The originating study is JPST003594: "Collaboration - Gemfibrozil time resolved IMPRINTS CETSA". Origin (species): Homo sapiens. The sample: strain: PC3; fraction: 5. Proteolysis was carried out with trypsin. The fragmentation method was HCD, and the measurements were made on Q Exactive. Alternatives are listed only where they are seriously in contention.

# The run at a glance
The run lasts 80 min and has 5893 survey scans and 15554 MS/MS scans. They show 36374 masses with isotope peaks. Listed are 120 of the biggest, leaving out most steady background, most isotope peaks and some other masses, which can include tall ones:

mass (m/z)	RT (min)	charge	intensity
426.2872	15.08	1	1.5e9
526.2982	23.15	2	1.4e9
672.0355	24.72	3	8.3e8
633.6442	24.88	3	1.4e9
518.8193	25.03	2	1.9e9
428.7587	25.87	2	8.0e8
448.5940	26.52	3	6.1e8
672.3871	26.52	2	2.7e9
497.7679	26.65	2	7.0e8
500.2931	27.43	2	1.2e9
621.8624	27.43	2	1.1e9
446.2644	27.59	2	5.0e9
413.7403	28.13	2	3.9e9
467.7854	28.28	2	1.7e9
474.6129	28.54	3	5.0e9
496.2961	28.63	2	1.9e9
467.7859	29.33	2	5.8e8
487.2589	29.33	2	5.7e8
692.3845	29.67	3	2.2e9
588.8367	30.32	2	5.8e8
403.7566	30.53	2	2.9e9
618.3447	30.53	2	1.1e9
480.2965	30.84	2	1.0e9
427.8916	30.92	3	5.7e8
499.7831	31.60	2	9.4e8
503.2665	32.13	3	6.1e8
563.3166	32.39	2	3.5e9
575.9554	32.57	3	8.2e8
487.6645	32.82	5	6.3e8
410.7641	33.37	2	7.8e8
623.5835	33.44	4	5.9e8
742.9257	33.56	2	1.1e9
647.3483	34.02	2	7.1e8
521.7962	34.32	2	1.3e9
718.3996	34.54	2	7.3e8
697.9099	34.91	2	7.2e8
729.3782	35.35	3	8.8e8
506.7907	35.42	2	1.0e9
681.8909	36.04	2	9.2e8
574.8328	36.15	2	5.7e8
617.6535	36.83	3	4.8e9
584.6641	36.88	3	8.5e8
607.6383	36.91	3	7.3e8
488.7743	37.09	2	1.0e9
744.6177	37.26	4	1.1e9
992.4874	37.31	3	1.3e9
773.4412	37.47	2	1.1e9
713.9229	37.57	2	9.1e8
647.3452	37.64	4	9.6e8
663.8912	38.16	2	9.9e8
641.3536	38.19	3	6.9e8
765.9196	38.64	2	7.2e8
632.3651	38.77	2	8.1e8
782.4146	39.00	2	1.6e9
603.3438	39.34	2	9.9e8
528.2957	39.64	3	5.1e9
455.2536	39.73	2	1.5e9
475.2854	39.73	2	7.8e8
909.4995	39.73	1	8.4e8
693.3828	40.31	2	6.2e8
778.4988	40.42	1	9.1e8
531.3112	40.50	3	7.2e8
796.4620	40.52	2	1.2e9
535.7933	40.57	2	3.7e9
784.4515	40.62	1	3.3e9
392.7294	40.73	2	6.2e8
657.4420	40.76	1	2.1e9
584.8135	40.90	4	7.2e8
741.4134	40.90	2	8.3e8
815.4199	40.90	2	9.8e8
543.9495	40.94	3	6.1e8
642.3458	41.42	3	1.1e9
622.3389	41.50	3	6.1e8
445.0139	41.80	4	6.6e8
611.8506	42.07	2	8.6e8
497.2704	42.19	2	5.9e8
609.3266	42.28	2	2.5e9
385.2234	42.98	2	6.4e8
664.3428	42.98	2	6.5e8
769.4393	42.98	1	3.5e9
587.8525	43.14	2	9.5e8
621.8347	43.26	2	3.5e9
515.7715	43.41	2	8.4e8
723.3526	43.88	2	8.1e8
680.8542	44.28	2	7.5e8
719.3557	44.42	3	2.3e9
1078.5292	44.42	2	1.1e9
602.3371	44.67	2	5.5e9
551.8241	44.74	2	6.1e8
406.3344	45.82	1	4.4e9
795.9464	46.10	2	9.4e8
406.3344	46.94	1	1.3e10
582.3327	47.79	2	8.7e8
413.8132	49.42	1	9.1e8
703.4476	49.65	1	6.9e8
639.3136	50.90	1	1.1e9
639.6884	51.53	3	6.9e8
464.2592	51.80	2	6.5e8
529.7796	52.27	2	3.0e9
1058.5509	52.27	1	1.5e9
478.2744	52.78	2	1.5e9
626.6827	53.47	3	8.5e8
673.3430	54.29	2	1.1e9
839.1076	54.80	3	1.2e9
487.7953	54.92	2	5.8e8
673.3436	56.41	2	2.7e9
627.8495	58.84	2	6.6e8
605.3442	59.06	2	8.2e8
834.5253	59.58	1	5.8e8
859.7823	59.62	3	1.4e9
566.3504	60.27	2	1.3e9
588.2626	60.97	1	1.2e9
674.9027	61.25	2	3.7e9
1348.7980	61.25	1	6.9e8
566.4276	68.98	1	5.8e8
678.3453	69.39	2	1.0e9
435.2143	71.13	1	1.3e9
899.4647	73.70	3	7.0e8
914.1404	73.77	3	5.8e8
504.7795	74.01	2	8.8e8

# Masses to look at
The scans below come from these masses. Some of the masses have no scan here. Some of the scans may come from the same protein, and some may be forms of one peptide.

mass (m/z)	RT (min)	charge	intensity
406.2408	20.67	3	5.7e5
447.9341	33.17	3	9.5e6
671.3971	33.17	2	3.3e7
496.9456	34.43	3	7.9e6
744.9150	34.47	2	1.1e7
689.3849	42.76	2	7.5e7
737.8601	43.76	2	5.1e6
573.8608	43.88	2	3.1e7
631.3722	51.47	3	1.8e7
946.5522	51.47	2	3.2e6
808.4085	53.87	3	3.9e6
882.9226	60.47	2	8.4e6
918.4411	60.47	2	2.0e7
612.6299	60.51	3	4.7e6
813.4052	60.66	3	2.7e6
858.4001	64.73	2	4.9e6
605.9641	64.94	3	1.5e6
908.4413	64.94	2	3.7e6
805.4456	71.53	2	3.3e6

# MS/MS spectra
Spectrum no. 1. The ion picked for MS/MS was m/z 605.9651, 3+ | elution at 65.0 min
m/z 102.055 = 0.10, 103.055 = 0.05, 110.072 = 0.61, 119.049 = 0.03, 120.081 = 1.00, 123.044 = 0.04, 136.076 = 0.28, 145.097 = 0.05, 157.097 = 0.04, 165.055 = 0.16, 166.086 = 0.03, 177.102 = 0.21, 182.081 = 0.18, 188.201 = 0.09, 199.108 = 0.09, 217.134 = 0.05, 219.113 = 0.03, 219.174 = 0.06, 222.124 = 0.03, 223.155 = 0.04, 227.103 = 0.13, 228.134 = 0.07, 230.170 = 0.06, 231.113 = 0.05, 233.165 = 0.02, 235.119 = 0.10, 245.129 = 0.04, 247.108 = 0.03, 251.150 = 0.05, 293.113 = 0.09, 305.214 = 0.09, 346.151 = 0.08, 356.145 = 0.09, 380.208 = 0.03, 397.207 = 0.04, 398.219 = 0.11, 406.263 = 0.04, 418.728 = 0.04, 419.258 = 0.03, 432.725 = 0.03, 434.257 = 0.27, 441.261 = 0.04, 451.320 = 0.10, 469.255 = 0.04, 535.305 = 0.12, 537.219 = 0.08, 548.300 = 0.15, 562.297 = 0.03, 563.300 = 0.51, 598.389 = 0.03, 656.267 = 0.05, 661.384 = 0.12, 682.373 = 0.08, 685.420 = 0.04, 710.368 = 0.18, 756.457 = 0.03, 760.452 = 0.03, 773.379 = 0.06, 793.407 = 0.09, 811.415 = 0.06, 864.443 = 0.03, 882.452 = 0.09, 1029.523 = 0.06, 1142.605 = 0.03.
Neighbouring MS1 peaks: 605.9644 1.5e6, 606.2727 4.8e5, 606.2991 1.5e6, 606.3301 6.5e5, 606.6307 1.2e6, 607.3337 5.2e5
Fragment annotation:
mz,ion
182.081,y1
537.219,y4
434.257,b1
563.300,b2
710.368,b3
811.415,b4
882.452,b5
1029.523,b6
1142.605,b7
293.113,y2-H2O
656.267,y5-H2O
793.407,b4-H2O
864.443,b5-H2O
406.263,a1
535.305,a2
682.373,a3
199.108,int PE-CO
219.113,int AF
223.155,int LH-CO
227.103,int PE
235.119,int HP
251.150,int LH
356.145,int PEE
398.219,int FLH
469.255,int AFLH
102.055,imm. E
110.072,imm. H
120.081,imm. F
136.076,imm. Y
305.214,cleaved tag
Putative peptide: (+304.21)-EEFTAFLHPEEY
Confidence: 0.99
Also possible: none close

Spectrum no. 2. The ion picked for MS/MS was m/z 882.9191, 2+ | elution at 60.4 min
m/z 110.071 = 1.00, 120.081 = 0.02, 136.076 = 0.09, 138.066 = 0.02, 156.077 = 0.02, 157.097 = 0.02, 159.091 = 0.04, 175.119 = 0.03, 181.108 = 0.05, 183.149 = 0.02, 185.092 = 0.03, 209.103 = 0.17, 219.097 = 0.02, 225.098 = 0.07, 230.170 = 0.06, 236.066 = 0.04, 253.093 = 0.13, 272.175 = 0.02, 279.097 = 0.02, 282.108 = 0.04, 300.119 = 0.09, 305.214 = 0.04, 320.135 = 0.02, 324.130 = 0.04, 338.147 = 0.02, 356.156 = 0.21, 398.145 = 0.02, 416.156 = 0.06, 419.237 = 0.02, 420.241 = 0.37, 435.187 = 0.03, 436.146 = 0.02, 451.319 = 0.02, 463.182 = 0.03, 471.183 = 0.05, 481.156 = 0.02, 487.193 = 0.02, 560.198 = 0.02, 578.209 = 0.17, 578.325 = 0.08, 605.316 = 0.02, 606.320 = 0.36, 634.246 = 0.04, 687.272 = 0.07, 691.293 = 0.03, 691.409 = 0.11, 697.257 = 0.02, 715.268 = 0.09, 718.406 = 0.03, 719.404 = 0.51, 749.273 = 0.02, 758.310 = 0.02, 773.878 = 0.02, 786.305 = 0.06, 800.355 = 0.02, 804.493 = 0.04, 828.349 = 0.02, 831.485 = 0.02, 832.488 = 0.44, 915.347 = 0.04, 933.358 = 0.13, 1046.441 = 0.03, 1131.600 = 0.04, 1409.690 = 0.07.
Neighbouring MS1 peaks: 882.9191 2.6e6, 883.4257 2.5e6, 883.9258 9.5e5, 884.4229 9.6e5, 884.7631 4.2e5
Fragment annotation:
mz,ion
219.097,y2
356.156,y3
471.183,y4
634.246,y5
749.273,y6
933.358,y8
1046.441,y9
420.241,b1
606.320,b2
719.404,b3
832.488,b4
1131.600,b7
1409.690,b9
773.878,b10²⁺
338.147,y3-H2O
915.347,y8-H2O
578.325,a2
691.409,a3
804.493,a4
157.097,int PS-CO
181.108,int HA-CO
185.092,int PS
209.103,int HA
225.098,int DH-CO
253.093,int DH
279.097,int DY
282.108,int PSD-H2O
300.119,int PSD
324.130,int DHA
416.156,int YDH
463.182,int PSDY
481.156,int SDYD
487.193,int YDHA
578.209,int PSDYD
715.268,int PSDYDH
110.071,imm. H
136.076,imm. Y
159.091,imm. W
305.214,cleaved tag
Putative peptide: (+304.21)-DWILPSDYDHAE
Confidence: 0.99
Also possible: none close

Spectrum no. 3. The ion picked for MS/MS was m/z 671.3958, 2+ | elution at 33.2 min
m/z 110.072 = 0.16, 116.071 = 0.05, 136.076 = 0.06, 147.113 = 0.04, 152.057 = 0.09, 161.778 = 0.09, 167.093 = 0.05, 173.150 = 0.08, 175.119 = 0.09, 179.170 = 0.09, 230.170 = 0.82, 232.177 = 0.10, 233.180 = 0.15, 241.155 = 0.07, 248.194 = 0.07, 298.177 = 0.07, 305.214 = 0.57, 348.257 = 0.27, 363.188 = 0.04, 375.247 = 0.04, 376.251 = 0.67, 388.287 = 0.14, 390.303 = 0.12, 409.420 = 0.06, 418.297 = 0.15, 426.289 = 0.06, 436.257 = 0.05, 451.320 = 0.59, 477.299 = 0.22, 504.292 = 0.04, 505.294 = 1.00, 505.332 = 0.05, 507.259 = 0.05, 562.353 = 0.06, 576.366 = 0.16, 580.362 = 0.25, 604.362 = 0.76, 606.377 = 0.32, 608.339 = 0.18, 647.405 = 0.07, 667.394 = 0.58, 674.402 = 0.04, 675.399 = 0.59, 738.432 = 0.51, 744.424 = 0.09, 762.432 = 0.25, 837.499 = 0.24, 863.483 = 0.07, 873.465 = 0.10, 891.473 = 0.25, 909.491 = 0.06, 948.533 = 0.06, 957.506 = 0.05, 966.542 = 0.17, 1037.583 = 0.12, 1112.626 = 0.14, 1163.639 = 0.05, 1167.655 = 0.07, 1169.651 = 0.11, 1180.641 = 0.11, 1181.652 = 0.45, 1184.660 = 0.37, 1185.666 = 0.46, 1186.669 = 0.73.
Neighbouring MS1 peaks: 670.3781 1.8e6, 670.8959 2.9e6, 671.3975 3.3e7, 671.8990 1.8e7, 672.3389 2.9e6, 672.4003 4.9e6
Fragment annotation:
mz,ion
451.320,y1
580.362,y2
667.394,y3
738.432,y4
837.499,y5
966.542,y6
376.251,b1
505.294,b2
604.362,b3
675.399,b4
762.432,b5
891.473,b6
562.353,y2-H2O
948.533,y6-H2O
744.424,b5-H2O
873.465,b6-H2O
348.257,a1
477.299,a2
576.366,a3
647.405,a4
863.483,a6
305.214,cleaved tag
Putative peptide: (+304.21)-AEVASEK(+304.21)
Confidence: 0.99
Also possible: none close

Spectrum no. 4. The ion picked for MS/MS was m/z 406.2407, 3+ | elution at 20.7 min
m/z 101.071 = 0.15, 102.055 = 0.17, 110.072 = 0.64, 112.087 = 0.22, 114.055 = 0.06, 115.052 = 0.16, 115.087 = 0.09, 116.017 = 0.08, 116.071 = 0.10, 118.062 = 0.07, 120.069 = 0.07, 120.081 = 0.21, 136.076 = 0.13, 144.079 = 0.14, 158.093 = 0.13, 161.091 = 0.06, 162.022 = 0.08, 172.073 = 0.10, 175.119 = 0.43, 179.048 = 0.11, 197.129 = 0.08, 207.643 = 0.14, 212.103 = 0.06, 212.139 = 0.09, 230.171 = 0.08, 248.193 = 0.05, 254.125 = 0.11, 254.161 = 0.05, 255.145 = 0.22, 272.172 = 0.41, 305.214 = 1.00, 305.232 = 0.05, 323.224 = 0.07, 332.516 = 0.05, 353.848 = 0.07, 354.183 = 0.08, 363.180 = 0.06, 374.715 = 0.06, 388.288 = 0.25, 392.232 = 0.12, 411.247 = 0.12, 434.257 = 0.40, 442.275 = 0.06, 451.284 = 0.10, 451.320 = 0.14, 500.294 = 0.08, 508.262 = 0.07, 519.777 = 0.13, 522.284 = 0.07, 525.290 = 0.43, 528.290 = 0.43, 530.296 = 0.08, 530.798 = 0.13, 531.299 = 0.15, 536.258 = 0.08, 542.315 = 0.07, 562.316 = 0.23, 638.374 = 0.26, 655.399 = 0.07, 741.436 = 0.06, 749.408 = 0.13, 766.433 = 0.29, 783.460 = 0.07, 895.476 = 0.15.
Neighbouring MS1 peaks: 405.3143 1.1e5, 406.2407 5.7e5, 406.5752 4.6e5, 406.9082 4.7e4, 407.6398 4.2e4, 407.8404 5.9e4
Fragment annotation:
mz,ion
175.119,y1
272.172,y2
542.315,y4
655.399,y5
783.460,y6
392.232,y6²⁺
434.257,b1
562.316,b2
158.093,y1-NH3
254.161,y2-H2O
255.145,y2-NH3
411.247,y3-NH3
525.290,y4-NH3
638.374,y5-NH3
766.433,y6-NH3
101.071,imm. Q
102.055,imm. E
112.087,imm. R-NH3
305.214,cleaved tag
Putative peptide: (+304.21)-EQLNRPR
Confidence: 0.98
Also possible: none close

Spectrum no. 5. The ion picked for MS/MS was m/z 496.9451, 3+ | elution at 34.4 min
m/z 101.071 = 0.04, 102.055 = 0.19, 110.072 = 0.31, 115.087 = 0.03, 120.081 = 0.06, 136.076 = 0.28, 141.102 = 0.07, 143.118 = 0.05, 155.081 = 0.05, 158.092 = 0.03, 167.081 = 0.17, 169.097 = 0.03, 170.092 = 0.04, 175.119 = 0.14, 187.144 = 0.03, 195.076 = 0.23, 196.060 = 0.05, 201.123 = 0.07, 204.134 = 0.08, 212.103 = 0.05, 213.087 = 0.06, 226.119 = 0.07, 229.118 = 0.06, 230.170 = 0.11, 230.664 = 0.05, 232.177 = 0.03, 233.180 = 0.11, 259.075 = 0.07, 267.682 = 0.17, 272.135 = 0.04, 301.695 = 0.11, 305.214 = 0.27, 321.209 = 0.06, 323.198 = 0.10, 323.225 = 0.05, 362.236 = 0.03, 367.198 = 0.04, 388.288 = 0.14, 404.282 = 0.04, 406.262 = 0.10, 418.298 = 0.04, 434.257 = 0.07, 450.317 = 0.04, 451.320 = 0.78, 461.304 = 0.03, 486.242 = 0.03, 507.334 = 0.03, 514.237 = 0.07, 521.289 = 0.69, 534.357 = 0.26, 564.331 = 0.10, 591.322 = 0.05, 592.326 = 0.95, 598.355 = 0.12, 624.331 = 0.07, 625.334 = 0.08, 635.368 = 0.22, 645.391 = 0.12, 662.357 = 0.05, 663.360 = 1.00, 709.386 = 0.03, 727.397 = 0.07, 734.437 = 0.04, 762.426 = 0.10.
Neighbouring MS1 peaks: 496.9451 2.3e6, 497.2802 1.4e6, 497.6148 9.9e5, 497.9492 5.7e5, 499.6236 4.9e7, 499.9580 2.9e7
Fragment annotation:
mz,ion
451.320,y1
598.355,y2
727.397,y3
406.262,b1
521.289,b2
592.326,b3
663.360,b4
762.426,b5
534.357,y2-CH4SO
709.386,y3-H2O
564.331,a3
635.368,a4
734.437,a5
201.123,int VE-CO
229.118,int VE
102.055,imm. E
305.214,cleaved tag
Putative peptide: (+304.21)-TDAAVEM(+15.99)K(+304.21)
Confidence: 0.95
Also possible: none close

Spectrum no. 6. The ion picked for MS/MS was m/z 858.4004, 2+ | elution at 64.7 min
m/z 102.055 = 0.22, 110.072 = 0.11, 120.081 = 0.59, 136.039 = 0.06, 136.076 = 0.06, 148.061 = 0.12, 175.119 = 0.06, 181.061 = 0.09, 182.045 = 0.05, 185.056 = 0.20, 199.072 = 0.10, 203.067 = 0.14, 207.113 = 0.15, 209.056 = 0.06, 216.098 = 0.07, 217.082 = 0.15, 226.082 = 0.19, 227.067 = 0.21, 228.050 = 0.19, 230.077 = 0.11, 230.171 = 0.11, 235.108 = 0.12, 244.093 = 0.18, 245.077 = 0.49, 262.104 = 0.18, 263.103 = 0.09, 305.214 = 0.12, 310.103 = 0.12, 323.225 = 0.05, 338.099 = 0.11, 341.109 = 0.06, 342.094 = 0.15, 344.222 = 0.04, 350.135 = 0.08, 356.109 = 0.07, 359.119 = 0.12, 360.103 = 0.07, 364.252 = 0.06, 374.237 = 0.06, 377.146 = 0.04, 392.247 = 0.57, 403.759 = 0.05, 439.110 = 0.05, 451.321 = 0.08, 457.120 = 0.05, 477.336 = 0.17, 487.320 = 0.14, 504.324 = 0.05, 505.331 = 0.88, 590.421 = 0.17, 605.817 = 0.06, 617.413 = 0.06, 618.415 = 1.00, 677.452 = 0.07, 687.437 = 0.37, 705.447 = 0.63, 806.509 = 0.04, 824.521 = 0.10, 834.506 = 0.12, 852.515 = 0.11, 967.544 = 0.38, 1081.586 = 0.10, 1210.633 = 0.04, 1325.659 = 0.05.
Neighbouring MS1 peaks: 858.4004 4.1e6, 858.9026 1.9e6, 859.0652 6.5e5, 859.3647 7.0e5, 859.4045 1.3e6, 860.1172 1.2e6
Fragment annotation:
mz,ion
148.061,y1
262.104,y2
392.247,b1
505.331,b2
618.415,b3
705.447,b4
852.515,b5
967.544,b6
1081.586,b7
1210.633,b8
1325.659,b9
244.093,y2-H2O
245.077,y2-NH3
487.320,b2-H2O
687.437,b4-H2O
834.506,b5-H2O
364.252,a1
477.336,a2
590.421,a3
677.452,a4
824.521,a5
207.113,int SF-CO
230.077,int DN
235.108,int SF
263.103,int FD
341.109,int DNE-H2O
350.135,int SFD
359.119,int DNE
377.146,int FDN
102.055,imm. E
120.081,imm. F
305.214,cleaved tag
Putative peptide: (+304.21)-SLLSFDNEDENE
Confidence: 0.99
Also possible: none close

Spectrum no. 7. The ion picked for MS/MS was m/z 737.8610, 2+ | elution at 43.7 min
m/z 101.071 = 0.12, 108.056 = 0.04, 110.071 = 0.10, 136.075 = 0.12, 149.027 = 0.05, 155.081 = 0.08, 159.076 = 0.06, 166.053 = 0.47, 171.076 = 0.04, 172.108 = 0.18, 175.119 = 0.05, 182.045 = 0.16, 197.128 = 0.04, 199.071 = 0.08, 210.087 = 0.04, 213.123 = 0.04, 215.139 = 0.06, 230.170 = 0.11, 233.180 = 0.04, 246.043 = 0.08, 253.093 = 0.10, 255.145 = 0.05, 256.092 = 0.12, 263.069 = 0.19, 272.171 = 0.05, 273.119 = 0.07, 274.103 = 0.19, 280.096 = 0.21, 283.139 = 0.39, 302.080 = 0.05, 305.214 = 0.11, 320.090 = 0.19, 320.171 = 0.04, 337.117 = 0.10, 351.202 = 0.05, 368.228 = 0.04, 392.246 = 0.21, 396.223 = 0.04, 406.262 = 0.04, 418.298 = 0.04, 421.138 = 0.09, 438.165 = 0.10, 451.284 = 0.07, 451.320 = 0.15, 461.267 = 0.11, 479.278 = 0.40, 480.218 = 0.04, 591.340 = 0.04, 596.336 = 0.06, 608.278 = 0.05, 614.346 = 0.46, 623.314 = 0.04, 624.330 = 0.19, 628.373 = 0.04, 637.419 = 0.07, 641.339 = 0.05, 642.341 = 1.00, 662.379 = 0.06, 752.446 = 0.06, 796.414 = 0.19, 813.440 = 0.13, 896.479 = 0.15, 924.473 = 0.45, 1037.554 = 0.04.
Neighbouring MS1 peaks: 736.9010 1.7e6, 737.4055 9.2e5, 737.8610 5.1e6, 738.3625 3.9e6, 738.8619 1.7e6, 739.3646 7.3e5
Fragment annotation:
mz,ion
166.053,y1
280.096,y2
337.117,y3
438.165,y4
392.246,b1
479.278,b2
642.341,b3
796.414,b5
924.473,b6
1037.554,b7
263.069,y2-NH3
273.119,y3-CH4SO
320.090,y3-NH3
421.138,y4-NH3
461.267,b2-H2O
624.330,b3-H2O
451.284,a2
614.346,a3
896.479,a6
155.081,int PG
159.076,int TG
197.128,int IT-H2O
215.139,int IT
283.139,int PGQ
396.223,int PGQI
101.071,imm. Q
136.075,imm. Y
305.214,cleaved tag
Putative peptide: (+304.21)-SSYPGQITGNM(+15.99)
Confidence: 0.99
Also possible: none close

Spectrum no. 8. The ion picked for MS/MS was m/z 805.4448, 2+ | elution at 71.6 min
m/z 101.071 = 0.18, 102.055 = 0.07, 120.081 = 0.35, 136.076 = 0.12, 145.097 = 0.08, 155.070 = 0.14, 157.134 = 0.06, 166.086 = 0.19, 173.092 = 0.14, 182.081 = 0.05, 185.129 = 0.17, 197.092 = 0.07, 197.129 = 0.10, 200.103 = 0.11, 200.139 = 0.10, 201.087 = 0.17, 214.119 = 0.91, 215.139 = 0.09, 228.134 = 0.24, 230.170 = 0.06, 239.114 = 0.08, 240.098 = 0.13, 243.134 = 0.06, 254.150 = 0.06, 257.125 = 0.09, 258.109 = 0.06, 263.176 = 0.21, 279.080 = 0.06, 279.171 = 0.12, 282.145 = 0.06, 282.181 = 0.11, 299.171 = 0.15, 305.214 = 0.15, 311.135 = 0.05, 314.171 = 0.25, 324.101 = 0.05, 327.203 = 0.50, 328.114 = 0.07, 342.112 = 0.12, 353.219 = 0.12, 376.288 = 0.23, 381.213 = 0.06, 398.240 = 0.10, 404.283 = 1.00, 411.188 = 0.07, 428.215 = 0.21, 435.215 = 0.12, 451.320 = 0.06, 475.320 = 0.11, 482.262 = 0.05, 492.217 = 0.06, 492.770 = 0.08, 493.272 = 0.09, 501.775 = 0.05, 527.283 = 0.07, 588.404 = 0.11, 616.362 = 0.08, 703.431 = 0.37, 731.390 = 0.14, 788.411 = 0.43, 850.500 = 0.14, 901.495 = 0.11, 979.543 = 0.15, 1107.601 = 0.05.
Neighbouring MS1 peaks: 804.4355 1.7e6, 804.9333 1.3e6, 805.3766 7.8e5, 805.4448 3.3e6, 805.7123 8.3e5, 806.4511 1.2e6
Fragment annotation: none made
Putative peptide: unassigned

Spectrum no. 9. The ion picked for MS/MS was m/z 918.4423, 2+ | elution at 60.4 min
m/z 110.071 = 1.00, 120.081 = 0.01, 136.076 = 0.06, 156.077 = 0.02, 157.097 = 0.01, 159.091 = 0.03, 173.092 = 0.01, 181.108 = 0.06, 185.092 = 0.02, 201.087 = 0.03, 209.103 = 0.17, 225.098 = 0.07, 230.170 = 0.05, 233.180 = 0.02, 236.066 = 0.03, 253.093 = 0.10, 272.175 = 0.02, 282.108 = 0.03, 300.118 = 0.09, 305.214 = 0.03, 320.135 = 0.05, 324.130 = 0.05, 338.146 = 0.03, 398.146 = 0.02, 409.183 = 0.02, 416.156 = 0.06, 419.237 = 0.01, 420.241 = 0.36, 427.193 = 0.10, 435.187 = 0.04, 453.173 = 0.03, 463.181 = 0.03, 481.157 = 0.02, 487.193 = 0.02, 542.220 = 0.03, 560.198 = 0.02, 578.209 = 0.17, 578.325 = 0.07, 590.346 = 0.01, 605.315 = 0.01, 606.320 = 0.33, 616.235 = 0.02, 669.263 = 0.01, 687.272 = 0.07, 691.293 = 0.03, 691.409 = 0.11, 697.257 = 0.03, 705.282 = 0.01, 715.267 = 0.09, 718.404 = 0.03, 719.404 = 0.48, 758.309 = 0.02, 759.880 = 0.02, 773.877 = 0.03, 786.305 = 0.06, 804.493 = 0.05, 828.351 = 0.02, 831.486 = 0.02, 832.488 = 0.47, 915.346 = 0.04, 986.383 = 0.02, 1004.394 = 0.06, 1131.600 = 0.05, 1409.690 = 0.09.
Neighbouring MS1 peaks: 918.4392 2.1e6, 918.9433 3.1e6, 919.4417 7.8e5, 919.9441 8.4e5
Relative to scan 2, the neutral mass is about 71.05 Da heavier. The two peak together, so the shorter may have broken off the longer in the ion source. Recurring here: scan 2's b1, b2, b3, b4, b7, b9 and b10²⁺. Moved by the same mass: that scan's y3 to 427.193 (y4 here), y4 to 542.220 (y5 here), y5 to 705.282 (y6 here), y8 to 1004.394 (y9 here).
Fragment annotation:
mz,ion
427.193,y4
542.220,y5
705.282,y6
1004.394,y9
420.241,b1
606.320,b2
719.404,b3
832.488,b4
1131.600,b7
1409.690,b9
773.877,b10²⁺
201.087,y2-H2O
409.183,y4-H2O
687.272,y6-H2O
986.383,y9-H2O
578.325,a2
691.409,a3
804.493,a4
157.097,int PS-CO
181.108,int HA-CO
185.092,int PS
209.103,int HA
225.098,int DH-CO
253.093,int DH
282.108,int PSD-H2O
300.118,int PSD
320.135,int HAE-H2O
324.130,int DHA
338.146,int HAE
416.156,int YDH
453.173,int DHAE
463.181,int PSDY
481.157,int SDYD
487.193,int YDHA
578.209,int PSDYD
715.267,int PSDYDH
110.071,imm. H
136.076,imm. Y
159.091,imm. W
305.214,cleaved tag
Putative peptide: (+304.21)-DWILPSDYDHAEA
Confidence: 0.99
Also possible: none close

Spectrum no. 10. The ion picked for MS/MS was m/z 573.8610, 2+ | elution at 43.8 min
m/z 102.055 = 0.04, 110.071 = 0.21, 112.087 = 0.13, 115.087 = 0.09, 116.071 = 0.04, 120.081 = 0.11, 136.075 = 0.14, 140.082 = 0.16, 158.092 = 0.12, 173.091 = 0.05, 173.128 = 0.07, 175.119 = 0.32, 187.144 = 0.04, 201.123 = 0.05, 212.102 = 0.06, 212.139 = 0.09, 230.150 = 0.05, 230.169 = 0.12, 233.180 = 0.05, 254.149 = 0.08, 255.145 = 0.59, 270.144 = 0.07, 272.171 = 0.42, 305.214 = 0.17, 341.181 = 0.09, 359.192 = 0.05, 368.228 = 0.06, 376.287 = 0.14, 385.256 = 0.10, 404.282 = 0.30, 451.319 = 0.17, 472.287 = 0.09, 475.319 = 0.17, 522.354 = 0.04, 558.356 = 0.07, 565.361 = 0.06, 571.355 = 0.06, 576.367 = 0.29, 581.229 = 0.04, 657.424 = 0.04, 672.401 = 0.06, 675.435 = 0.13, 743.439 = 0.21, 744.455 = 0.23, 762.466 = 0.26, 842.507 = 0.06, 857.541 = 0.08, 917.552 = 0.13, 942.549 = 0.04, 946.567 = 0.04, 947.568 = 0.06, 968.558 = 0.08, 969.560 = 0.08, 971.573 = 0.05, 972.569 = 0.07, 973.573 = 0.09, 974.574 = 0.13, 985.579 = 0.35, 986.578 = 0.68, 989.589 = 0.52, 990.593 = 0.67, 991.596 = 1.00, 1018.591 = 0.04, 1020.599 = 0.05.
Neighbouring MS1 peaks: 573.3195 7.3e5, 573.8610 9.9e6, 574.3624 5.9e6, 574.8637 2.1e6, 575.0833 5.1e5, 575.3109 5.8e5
Fragment annotation:
mz,ion
175.119,y1
272.171,y2
385.256,y3
472.287,y4
571.355,y5
672.401,y6
743.439,y7
404.282,b1
475.319,b2
576.367,b3
675.435,b4
762.466,b5
158.092,y1-NH3
255.145,y2-NH3
368.228,y3-NH3
558.356,b3-H2O
657.424,b4-H2O
744.455,b5-H2O
857.541,b6-H2O
376.287,a1
359.192,int ATVS
112.087,imm. R-NH3
305.214,cleaved tag
Putative peptide: (+304.21)-VATVSLPR
Confidence: 0.99
Also possible: none close

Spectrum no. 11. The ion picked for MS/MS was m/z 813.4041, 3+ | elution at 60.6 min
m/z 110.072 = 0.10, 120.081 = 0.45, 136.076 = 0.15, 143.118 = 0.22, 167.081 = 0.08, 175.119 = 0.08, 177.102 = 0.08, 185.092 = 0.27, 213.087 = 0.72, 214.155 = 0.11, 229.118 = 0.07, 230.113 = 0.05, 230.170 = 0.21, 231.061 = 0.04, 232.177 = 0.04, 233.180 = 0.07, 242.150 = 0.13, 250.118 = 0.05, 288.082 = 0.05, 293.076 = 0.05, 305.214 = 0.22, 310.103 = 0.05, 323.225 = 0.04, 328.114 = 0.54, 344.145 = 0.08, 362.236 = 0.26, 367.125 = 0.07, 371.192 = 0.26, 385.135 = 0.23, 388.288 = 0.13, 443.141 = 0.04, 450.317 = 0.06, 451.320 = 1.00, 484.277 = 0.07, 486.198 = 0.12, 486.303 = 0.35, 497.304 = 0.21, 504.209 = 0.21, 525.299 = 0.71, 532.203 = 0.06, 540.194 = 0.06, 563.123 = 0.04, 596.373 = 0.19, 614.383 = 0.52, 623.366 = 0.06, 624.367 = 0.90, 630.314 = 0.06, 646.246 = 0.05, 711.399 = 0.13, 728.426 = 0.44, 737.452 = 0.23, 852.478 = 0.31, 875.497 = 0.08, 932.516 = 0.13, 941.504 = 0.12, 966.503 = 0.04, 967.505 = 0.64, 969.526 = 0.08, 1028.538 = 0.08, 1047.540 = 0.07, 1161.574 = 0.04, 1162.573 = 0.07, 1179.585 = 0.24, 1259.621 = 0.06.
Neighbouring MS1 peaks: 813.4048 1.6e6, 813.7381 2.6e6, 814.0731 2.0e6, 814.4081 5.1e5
Fragment annotation:
mz,ion
451.320,y1
614.383,y2
728.426,y3
875.497,y4
932.516,y5
1047.540,y6
1162.573,y7
1259.621,y8
630.314,y8²⁺
362.236,b1
525.299,b2
624.367,b3
737.452,b4
852.478,b5
967.505,b6
1179.585,b8
711.399,y3-NH3
1161.574,b8-H2O
497.304,a2
596.373,a3
185.092,int DP-CO
213.087,int DP
229.118,int LD
231.061,int DD
288.082,int DDG
328.114,int DDP
344.145,int LDD
385.135,int PDDG
443.141,int DDPD
532.203,int PDDGF
540.194,int PDPDD
646.246,int PDDGFN
120.081,imm. F
136.076,imm. Y
305.214,cleaved tag
Putative peptide: (+304.21)-GYVLDDPDPDDGFNYK(+304.21)
Confidence: 0.99
Also possible: none close

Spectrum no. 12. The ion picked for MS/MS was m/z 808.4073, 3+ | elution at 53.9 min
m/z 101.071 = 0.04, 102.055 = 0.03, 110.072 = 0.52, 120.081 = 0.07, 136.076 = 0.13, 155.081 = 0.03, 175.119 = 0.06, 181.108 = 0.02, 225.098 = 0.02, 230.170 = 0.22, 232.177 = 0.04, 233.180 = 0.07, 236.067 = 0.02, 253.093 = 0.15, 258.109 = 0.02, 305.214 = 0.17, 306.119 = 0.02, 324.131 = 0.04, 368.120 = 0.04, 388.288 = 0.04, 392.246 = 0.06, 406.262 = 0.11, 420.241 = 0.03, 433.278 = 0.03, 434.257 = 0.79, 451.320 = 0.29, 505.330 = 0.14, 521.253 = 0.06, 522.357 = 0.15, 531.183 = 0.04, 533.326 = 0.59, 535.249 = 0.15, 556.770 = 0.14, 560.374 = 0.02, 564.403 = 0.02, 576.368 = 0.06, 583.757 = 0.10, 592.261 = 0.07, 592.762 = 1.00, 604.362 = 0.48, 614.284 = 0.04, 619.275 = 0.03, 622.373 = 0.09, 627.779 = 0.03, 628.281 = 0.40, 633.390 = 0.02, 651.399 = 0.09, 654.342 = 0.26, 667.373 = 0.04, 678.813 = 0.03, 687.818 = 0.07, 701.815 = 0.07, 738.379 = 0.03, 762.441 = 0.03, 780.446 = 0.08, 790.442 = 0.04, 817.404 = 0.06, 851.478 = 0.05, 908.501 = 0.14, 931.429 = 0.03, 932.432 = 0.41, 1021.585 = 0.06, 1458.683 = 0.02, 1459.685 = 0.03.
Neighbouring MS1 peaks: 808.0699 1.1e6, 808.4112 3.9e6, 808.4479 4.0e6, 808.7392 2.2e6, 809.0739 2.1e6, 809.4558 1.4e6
Fragment annotation:
mz,ion
451.320,y1
522.357,y2
651.399,y3
780.446,y4
851.478,y5
908.501,y6
1021.585,y7
392.246,b1
654.342,b3
817.404,b4
932.432,b5
535.249,b6²⁺
592.762,b7²⁺
628.281,b8²⁺
701.815,b9²⁺
505.330,y2-NH3
633.390,y3-H2O
583.757,b7-H2O²⁺
619.275,b8-H2O²⁺
225.098,int DH-CO
253.093,int DH
258.109,int GAE
324.131,int HDA
368.120,int DHD
531.183,int DYDH
102.055,imm. E
110.072,imm. H
120.081,imm. F
136.076,imm. Y
305.214,cleaved tag
Putative peptide: (+304.21)-SFDYDHDAFLGAEEAK(+304.21)
Confidence: 0.99
Also possible: none close

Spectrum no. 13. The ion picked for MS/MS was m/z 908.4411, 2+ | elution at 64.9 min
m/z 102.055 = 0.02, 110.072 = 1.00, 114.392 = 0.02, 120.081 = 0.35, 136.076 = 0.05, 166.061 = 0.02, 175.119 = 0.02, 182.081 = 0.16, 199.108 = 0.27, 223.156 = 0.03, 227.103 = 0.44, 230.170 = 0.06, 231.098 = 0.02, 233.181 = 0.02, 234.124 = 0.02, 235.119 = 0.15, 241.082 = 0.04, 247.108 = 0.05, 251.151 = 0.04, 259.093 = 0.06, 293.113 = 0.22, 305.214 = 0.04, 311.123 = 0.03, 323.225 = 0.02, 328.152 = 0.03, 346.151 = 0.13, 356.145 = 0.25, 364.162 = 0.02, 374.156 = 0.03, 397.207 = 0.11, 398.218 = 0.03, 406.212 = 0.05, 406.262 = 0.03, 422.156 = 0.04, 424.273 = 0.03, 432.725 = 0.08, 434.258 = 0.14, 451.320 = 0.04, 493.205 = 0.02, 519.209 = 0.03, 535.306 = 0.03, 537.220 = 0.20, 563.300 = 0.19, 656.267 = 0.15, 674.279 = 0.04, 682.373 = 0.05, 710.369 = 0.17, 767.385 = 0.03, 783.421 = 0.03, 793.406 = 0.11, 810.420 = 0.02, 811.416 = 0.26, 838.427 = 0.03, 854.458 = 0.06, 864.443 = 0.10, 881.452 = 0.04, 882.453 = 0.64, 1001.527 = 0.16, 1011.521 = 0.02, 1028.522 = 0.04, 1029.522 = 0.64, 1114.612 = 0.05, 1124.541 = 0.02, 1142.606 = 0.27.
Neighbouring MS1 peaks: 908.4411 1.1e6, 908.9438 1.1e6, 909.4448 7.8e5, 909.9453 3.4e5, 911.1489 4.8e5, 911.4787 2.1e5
The same neutral mass as scan 1, at another charge and at about the same time. Shared peaks include that scan's b2, b3, b4, b5, b6, b7, y1 and y4.
Fragment annotation:
mz,ion
182.081,y1
311.123,y2
537.220,y4
674.279,y5
434.258,b1
563.300,b2
710.369,b3
811.416,b4
882.453,b5
1029.522,b6
1142.606,b7
293.113,y2-H2O
422.156,y3-H2O
519.209,y4-H2O
656.267,y5-H2O
793.406,b4-H2O
864.443,b5-H2O
1011.521,b6-H2O
406.262,a1
535.306,a2
682.373,a3
783.421,a4
854.458,a5
1001.527,a6
1114.612,a7
199.108,int PE-CO
223.156,int LH-CO
227.103,int PE
231.098,int EE-CO
235.119,int HP
241.082,int EE-H2O
251.151,int LH
259.093,int EE
346.151,int HPE-H2O
356.145,int PEE
364.162,int HPE
398.218,int FLH
493.205,int HPEE
102.055,imm. E
110.072,imm. H
120.081,imm. F
136.076,imm. Y
305.214,cleaved tag
Putative peptide: (+304.21)-EEFTAFLHPEEY
Confidence: 0.99
Also possible: none close

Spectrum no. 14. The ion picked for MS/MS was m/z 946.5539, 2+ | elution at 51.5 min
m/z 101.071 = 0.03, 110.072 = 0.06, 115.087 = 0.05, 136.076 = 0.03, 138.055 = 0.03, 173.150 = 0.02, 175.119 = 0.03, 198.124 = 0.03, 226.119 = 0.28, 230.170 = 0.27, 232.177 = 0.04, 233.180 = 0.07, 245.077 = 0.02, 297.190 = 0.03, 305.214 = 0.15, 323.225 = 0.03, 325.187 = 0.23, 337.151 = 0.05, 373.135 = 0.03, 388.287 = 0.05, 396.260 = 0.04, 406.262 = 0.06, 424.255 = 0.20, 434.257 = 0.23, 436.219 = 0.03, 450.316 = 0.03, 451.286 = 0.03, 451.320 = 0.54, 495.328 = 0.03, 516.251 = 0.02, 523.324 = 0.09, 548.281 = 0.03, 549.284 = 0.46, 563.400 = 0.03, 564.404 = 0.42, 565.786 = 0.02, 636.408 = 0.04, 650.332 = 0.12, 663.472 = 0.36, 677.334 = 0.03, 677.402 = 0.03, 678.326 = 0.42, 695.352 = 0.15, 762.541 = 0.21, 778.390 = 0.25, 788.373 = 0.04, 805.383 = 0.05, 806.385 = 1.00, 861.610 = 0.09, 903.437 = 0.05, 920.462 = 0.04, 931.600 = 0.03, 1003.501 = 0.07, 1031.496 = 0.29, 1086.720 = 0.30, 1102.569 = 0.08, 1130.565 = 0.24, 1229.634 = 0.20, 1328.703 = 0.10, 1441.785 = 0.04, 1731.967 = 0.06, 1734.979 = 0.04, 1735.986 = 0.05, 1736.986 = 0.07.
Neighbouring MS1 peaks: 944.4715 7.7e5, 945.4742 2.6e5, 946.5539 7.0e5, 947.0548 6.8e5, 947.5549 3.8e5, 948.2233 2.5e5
Fragment annotation:
mz,ion
451.320,y1
564.404,y2
663.472,y3
762.541,y4
861.610,y5
1086.720,y7
434.257,b1
549.284,b2
678.326,b3
806.385,b4
903.437,b5
1031.496,b6
1130.565,b7
1229.634,b8
1328.703,b9
1441.785,b10
788.373,b4-H2O
406.262,a1
650.332,a3
778.390,a4
1003.501,a6
1102.569,a7
198.124,int QP-CO
226.119,int QP
245.077,int DE
325.187,int PQV
373.135,int DEQ
424.255,int PQVV
523.324,int PQVVV
636.408,int PQVVVL
101.071,imm. Q
305.214,cleaved tag
Putative peptide: (+304.21)-EDEQPQVVVLK(+304.21)
Confidence: 0.99
Also possible: none close

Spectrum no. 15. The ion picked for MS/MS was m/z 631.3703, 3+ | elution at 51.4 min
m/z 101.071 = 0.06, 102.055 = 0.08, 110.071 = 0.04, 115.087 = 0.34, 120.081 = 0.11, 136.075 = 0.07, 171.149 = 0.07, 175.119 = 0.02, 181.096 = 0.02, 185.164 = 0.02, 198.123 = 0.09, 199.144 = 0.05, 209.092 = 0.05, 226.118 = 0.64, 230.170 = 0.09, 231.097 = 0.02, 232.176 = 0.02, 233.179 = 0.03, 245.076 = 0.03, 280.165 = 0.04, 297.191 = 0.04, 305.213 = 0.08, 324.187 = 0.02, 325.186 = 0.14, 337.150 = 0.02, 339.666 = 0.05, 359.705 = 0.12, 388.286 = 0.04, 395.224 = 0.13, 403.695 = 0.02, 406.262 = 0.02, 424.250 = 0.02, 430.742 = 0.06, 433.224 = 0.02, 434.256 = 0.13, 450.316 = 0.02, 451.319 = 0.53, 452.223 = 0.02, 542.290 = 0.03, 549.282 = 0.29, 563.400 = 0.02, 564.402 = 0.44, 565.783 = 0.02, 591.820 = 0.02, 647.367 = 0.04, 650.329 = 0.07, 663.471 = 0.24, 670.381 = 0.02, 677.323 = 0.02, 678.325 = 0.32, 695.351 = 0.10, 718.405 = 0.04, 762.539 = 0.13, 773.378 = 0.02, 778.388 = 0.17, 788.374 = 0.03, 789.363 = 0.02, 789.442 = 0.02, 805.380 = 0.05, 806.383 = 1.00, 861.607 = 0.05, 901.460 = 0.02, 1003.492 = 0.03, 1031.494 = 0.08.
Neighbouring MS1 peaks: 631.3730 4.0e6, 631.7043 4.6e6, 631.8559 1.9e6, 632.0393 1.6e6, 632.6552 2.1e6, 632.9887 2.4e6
Same neutral mass as scan 14, in a different charge state and at about the same time. Recurring here: that scan's b3, b4, b6, y1, y2, y3, y4 and y5.
Fragment annotation:
mz,ion
451.319,y1
564.402,y2
663.471,y3
762.539,y4
861.607,y5
434.256,b1
549.282,b2
678.325,b3
806.383,b4
1031.494,b6
788.374,b4-H2O
789.363,b4-NH3
406.262,a1
650.329,a3
778.388,a4
1003.492,a6
171.149,int VV-CO
198.123,int QP-CO
199.144,int VV
226.118,int QP
245.076,int DE
325.186,int PQV
101.071,imm. Q
102.055,imm. E
305.213,cleaved tag
Putative peptide: (+304.21)-EDEQPQVVVLK(+304.21)
Confidence: 0.99
Also possible: none close

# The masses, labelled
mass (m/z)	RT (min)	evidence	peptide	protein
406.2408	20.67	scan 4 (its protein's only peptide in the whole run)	(+304.21)-EQLNRPR	MRPS34 (rests on one peptide)
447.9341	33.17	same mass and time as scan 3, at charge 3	(+304.21)-AEVASEK(+304.21)	AKAP12
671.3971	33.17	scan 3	(+304.21)-AEVASEK(+304.21)	AKAP12
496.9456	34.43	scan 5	(+304.21)-TDAAVEM(+15.99)K(+304.21)	DBN1
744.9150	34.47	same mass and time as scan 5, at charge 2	(+304.21)-TDAAVEM(+15.99)K(+304.21)	DBN1
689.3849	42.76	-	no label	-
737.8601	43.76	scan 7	(+304.21)-SSYPGQITGNM(+15.99)	Trypsin (P00761) of Sus scrofa, a contaminant
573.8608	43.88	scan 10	(+304.21)-VATVSLPR	Trypsin (P00761) of Sus scrofa, a contaminant
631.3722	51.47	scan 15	(+304.21)-EDEQPQVVVLK(+304.21)	KIAA1143
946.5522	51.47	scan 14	(+304.21)-EDEQPQVVVLK(+304.21)	KIAA1143
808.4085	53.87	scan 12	(+304.21)-SFDYDHDAFLGAEEAK(+304.21)	CALU
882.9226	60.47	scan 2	(+304.21)-DWILPSDYDHAE	CALU
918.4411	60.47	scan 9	(+304.21)-DWILPSDYDHAEA	CALU
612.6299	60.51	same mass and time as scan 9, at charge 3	(+304.21)-DWILPSDYDHAEA	CALU
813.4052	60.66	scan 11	(+304.21)-GYVLDDPDPDDGFNYK(+304.21)	CALU
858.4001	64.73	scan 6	(+304.21)-SLLSFDNEDENE	KIAA1143
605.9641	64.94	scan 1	(+304.21)-EEFTAFLHPEEY	CALU
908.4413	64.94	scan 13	(+304.21)-EEFTAFLHPEEY	CALU
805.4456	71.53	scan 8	no label	-

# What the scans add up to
- Scans 1, 2, 9, 11, 12 and 13: 5 peptides of Calumenin (CALU, O43852). These scans cover residues 44-59, 135-150, 174-185 and 256-268 of its 315 residues.
- Scans 6, 14 and 15: 2 peptides of Uncharacterized protein KIAA1143 (KIAA1143, Q96AT1). These scans cover residues 53-63 and 143-154 of its 154 residues.
- Scans 7 and 10: 2 peptides of Trypsin (P00761, Sus scrofa), a common contaminant. These scans cover residues 108-115 and 158-168 of its 231 residues.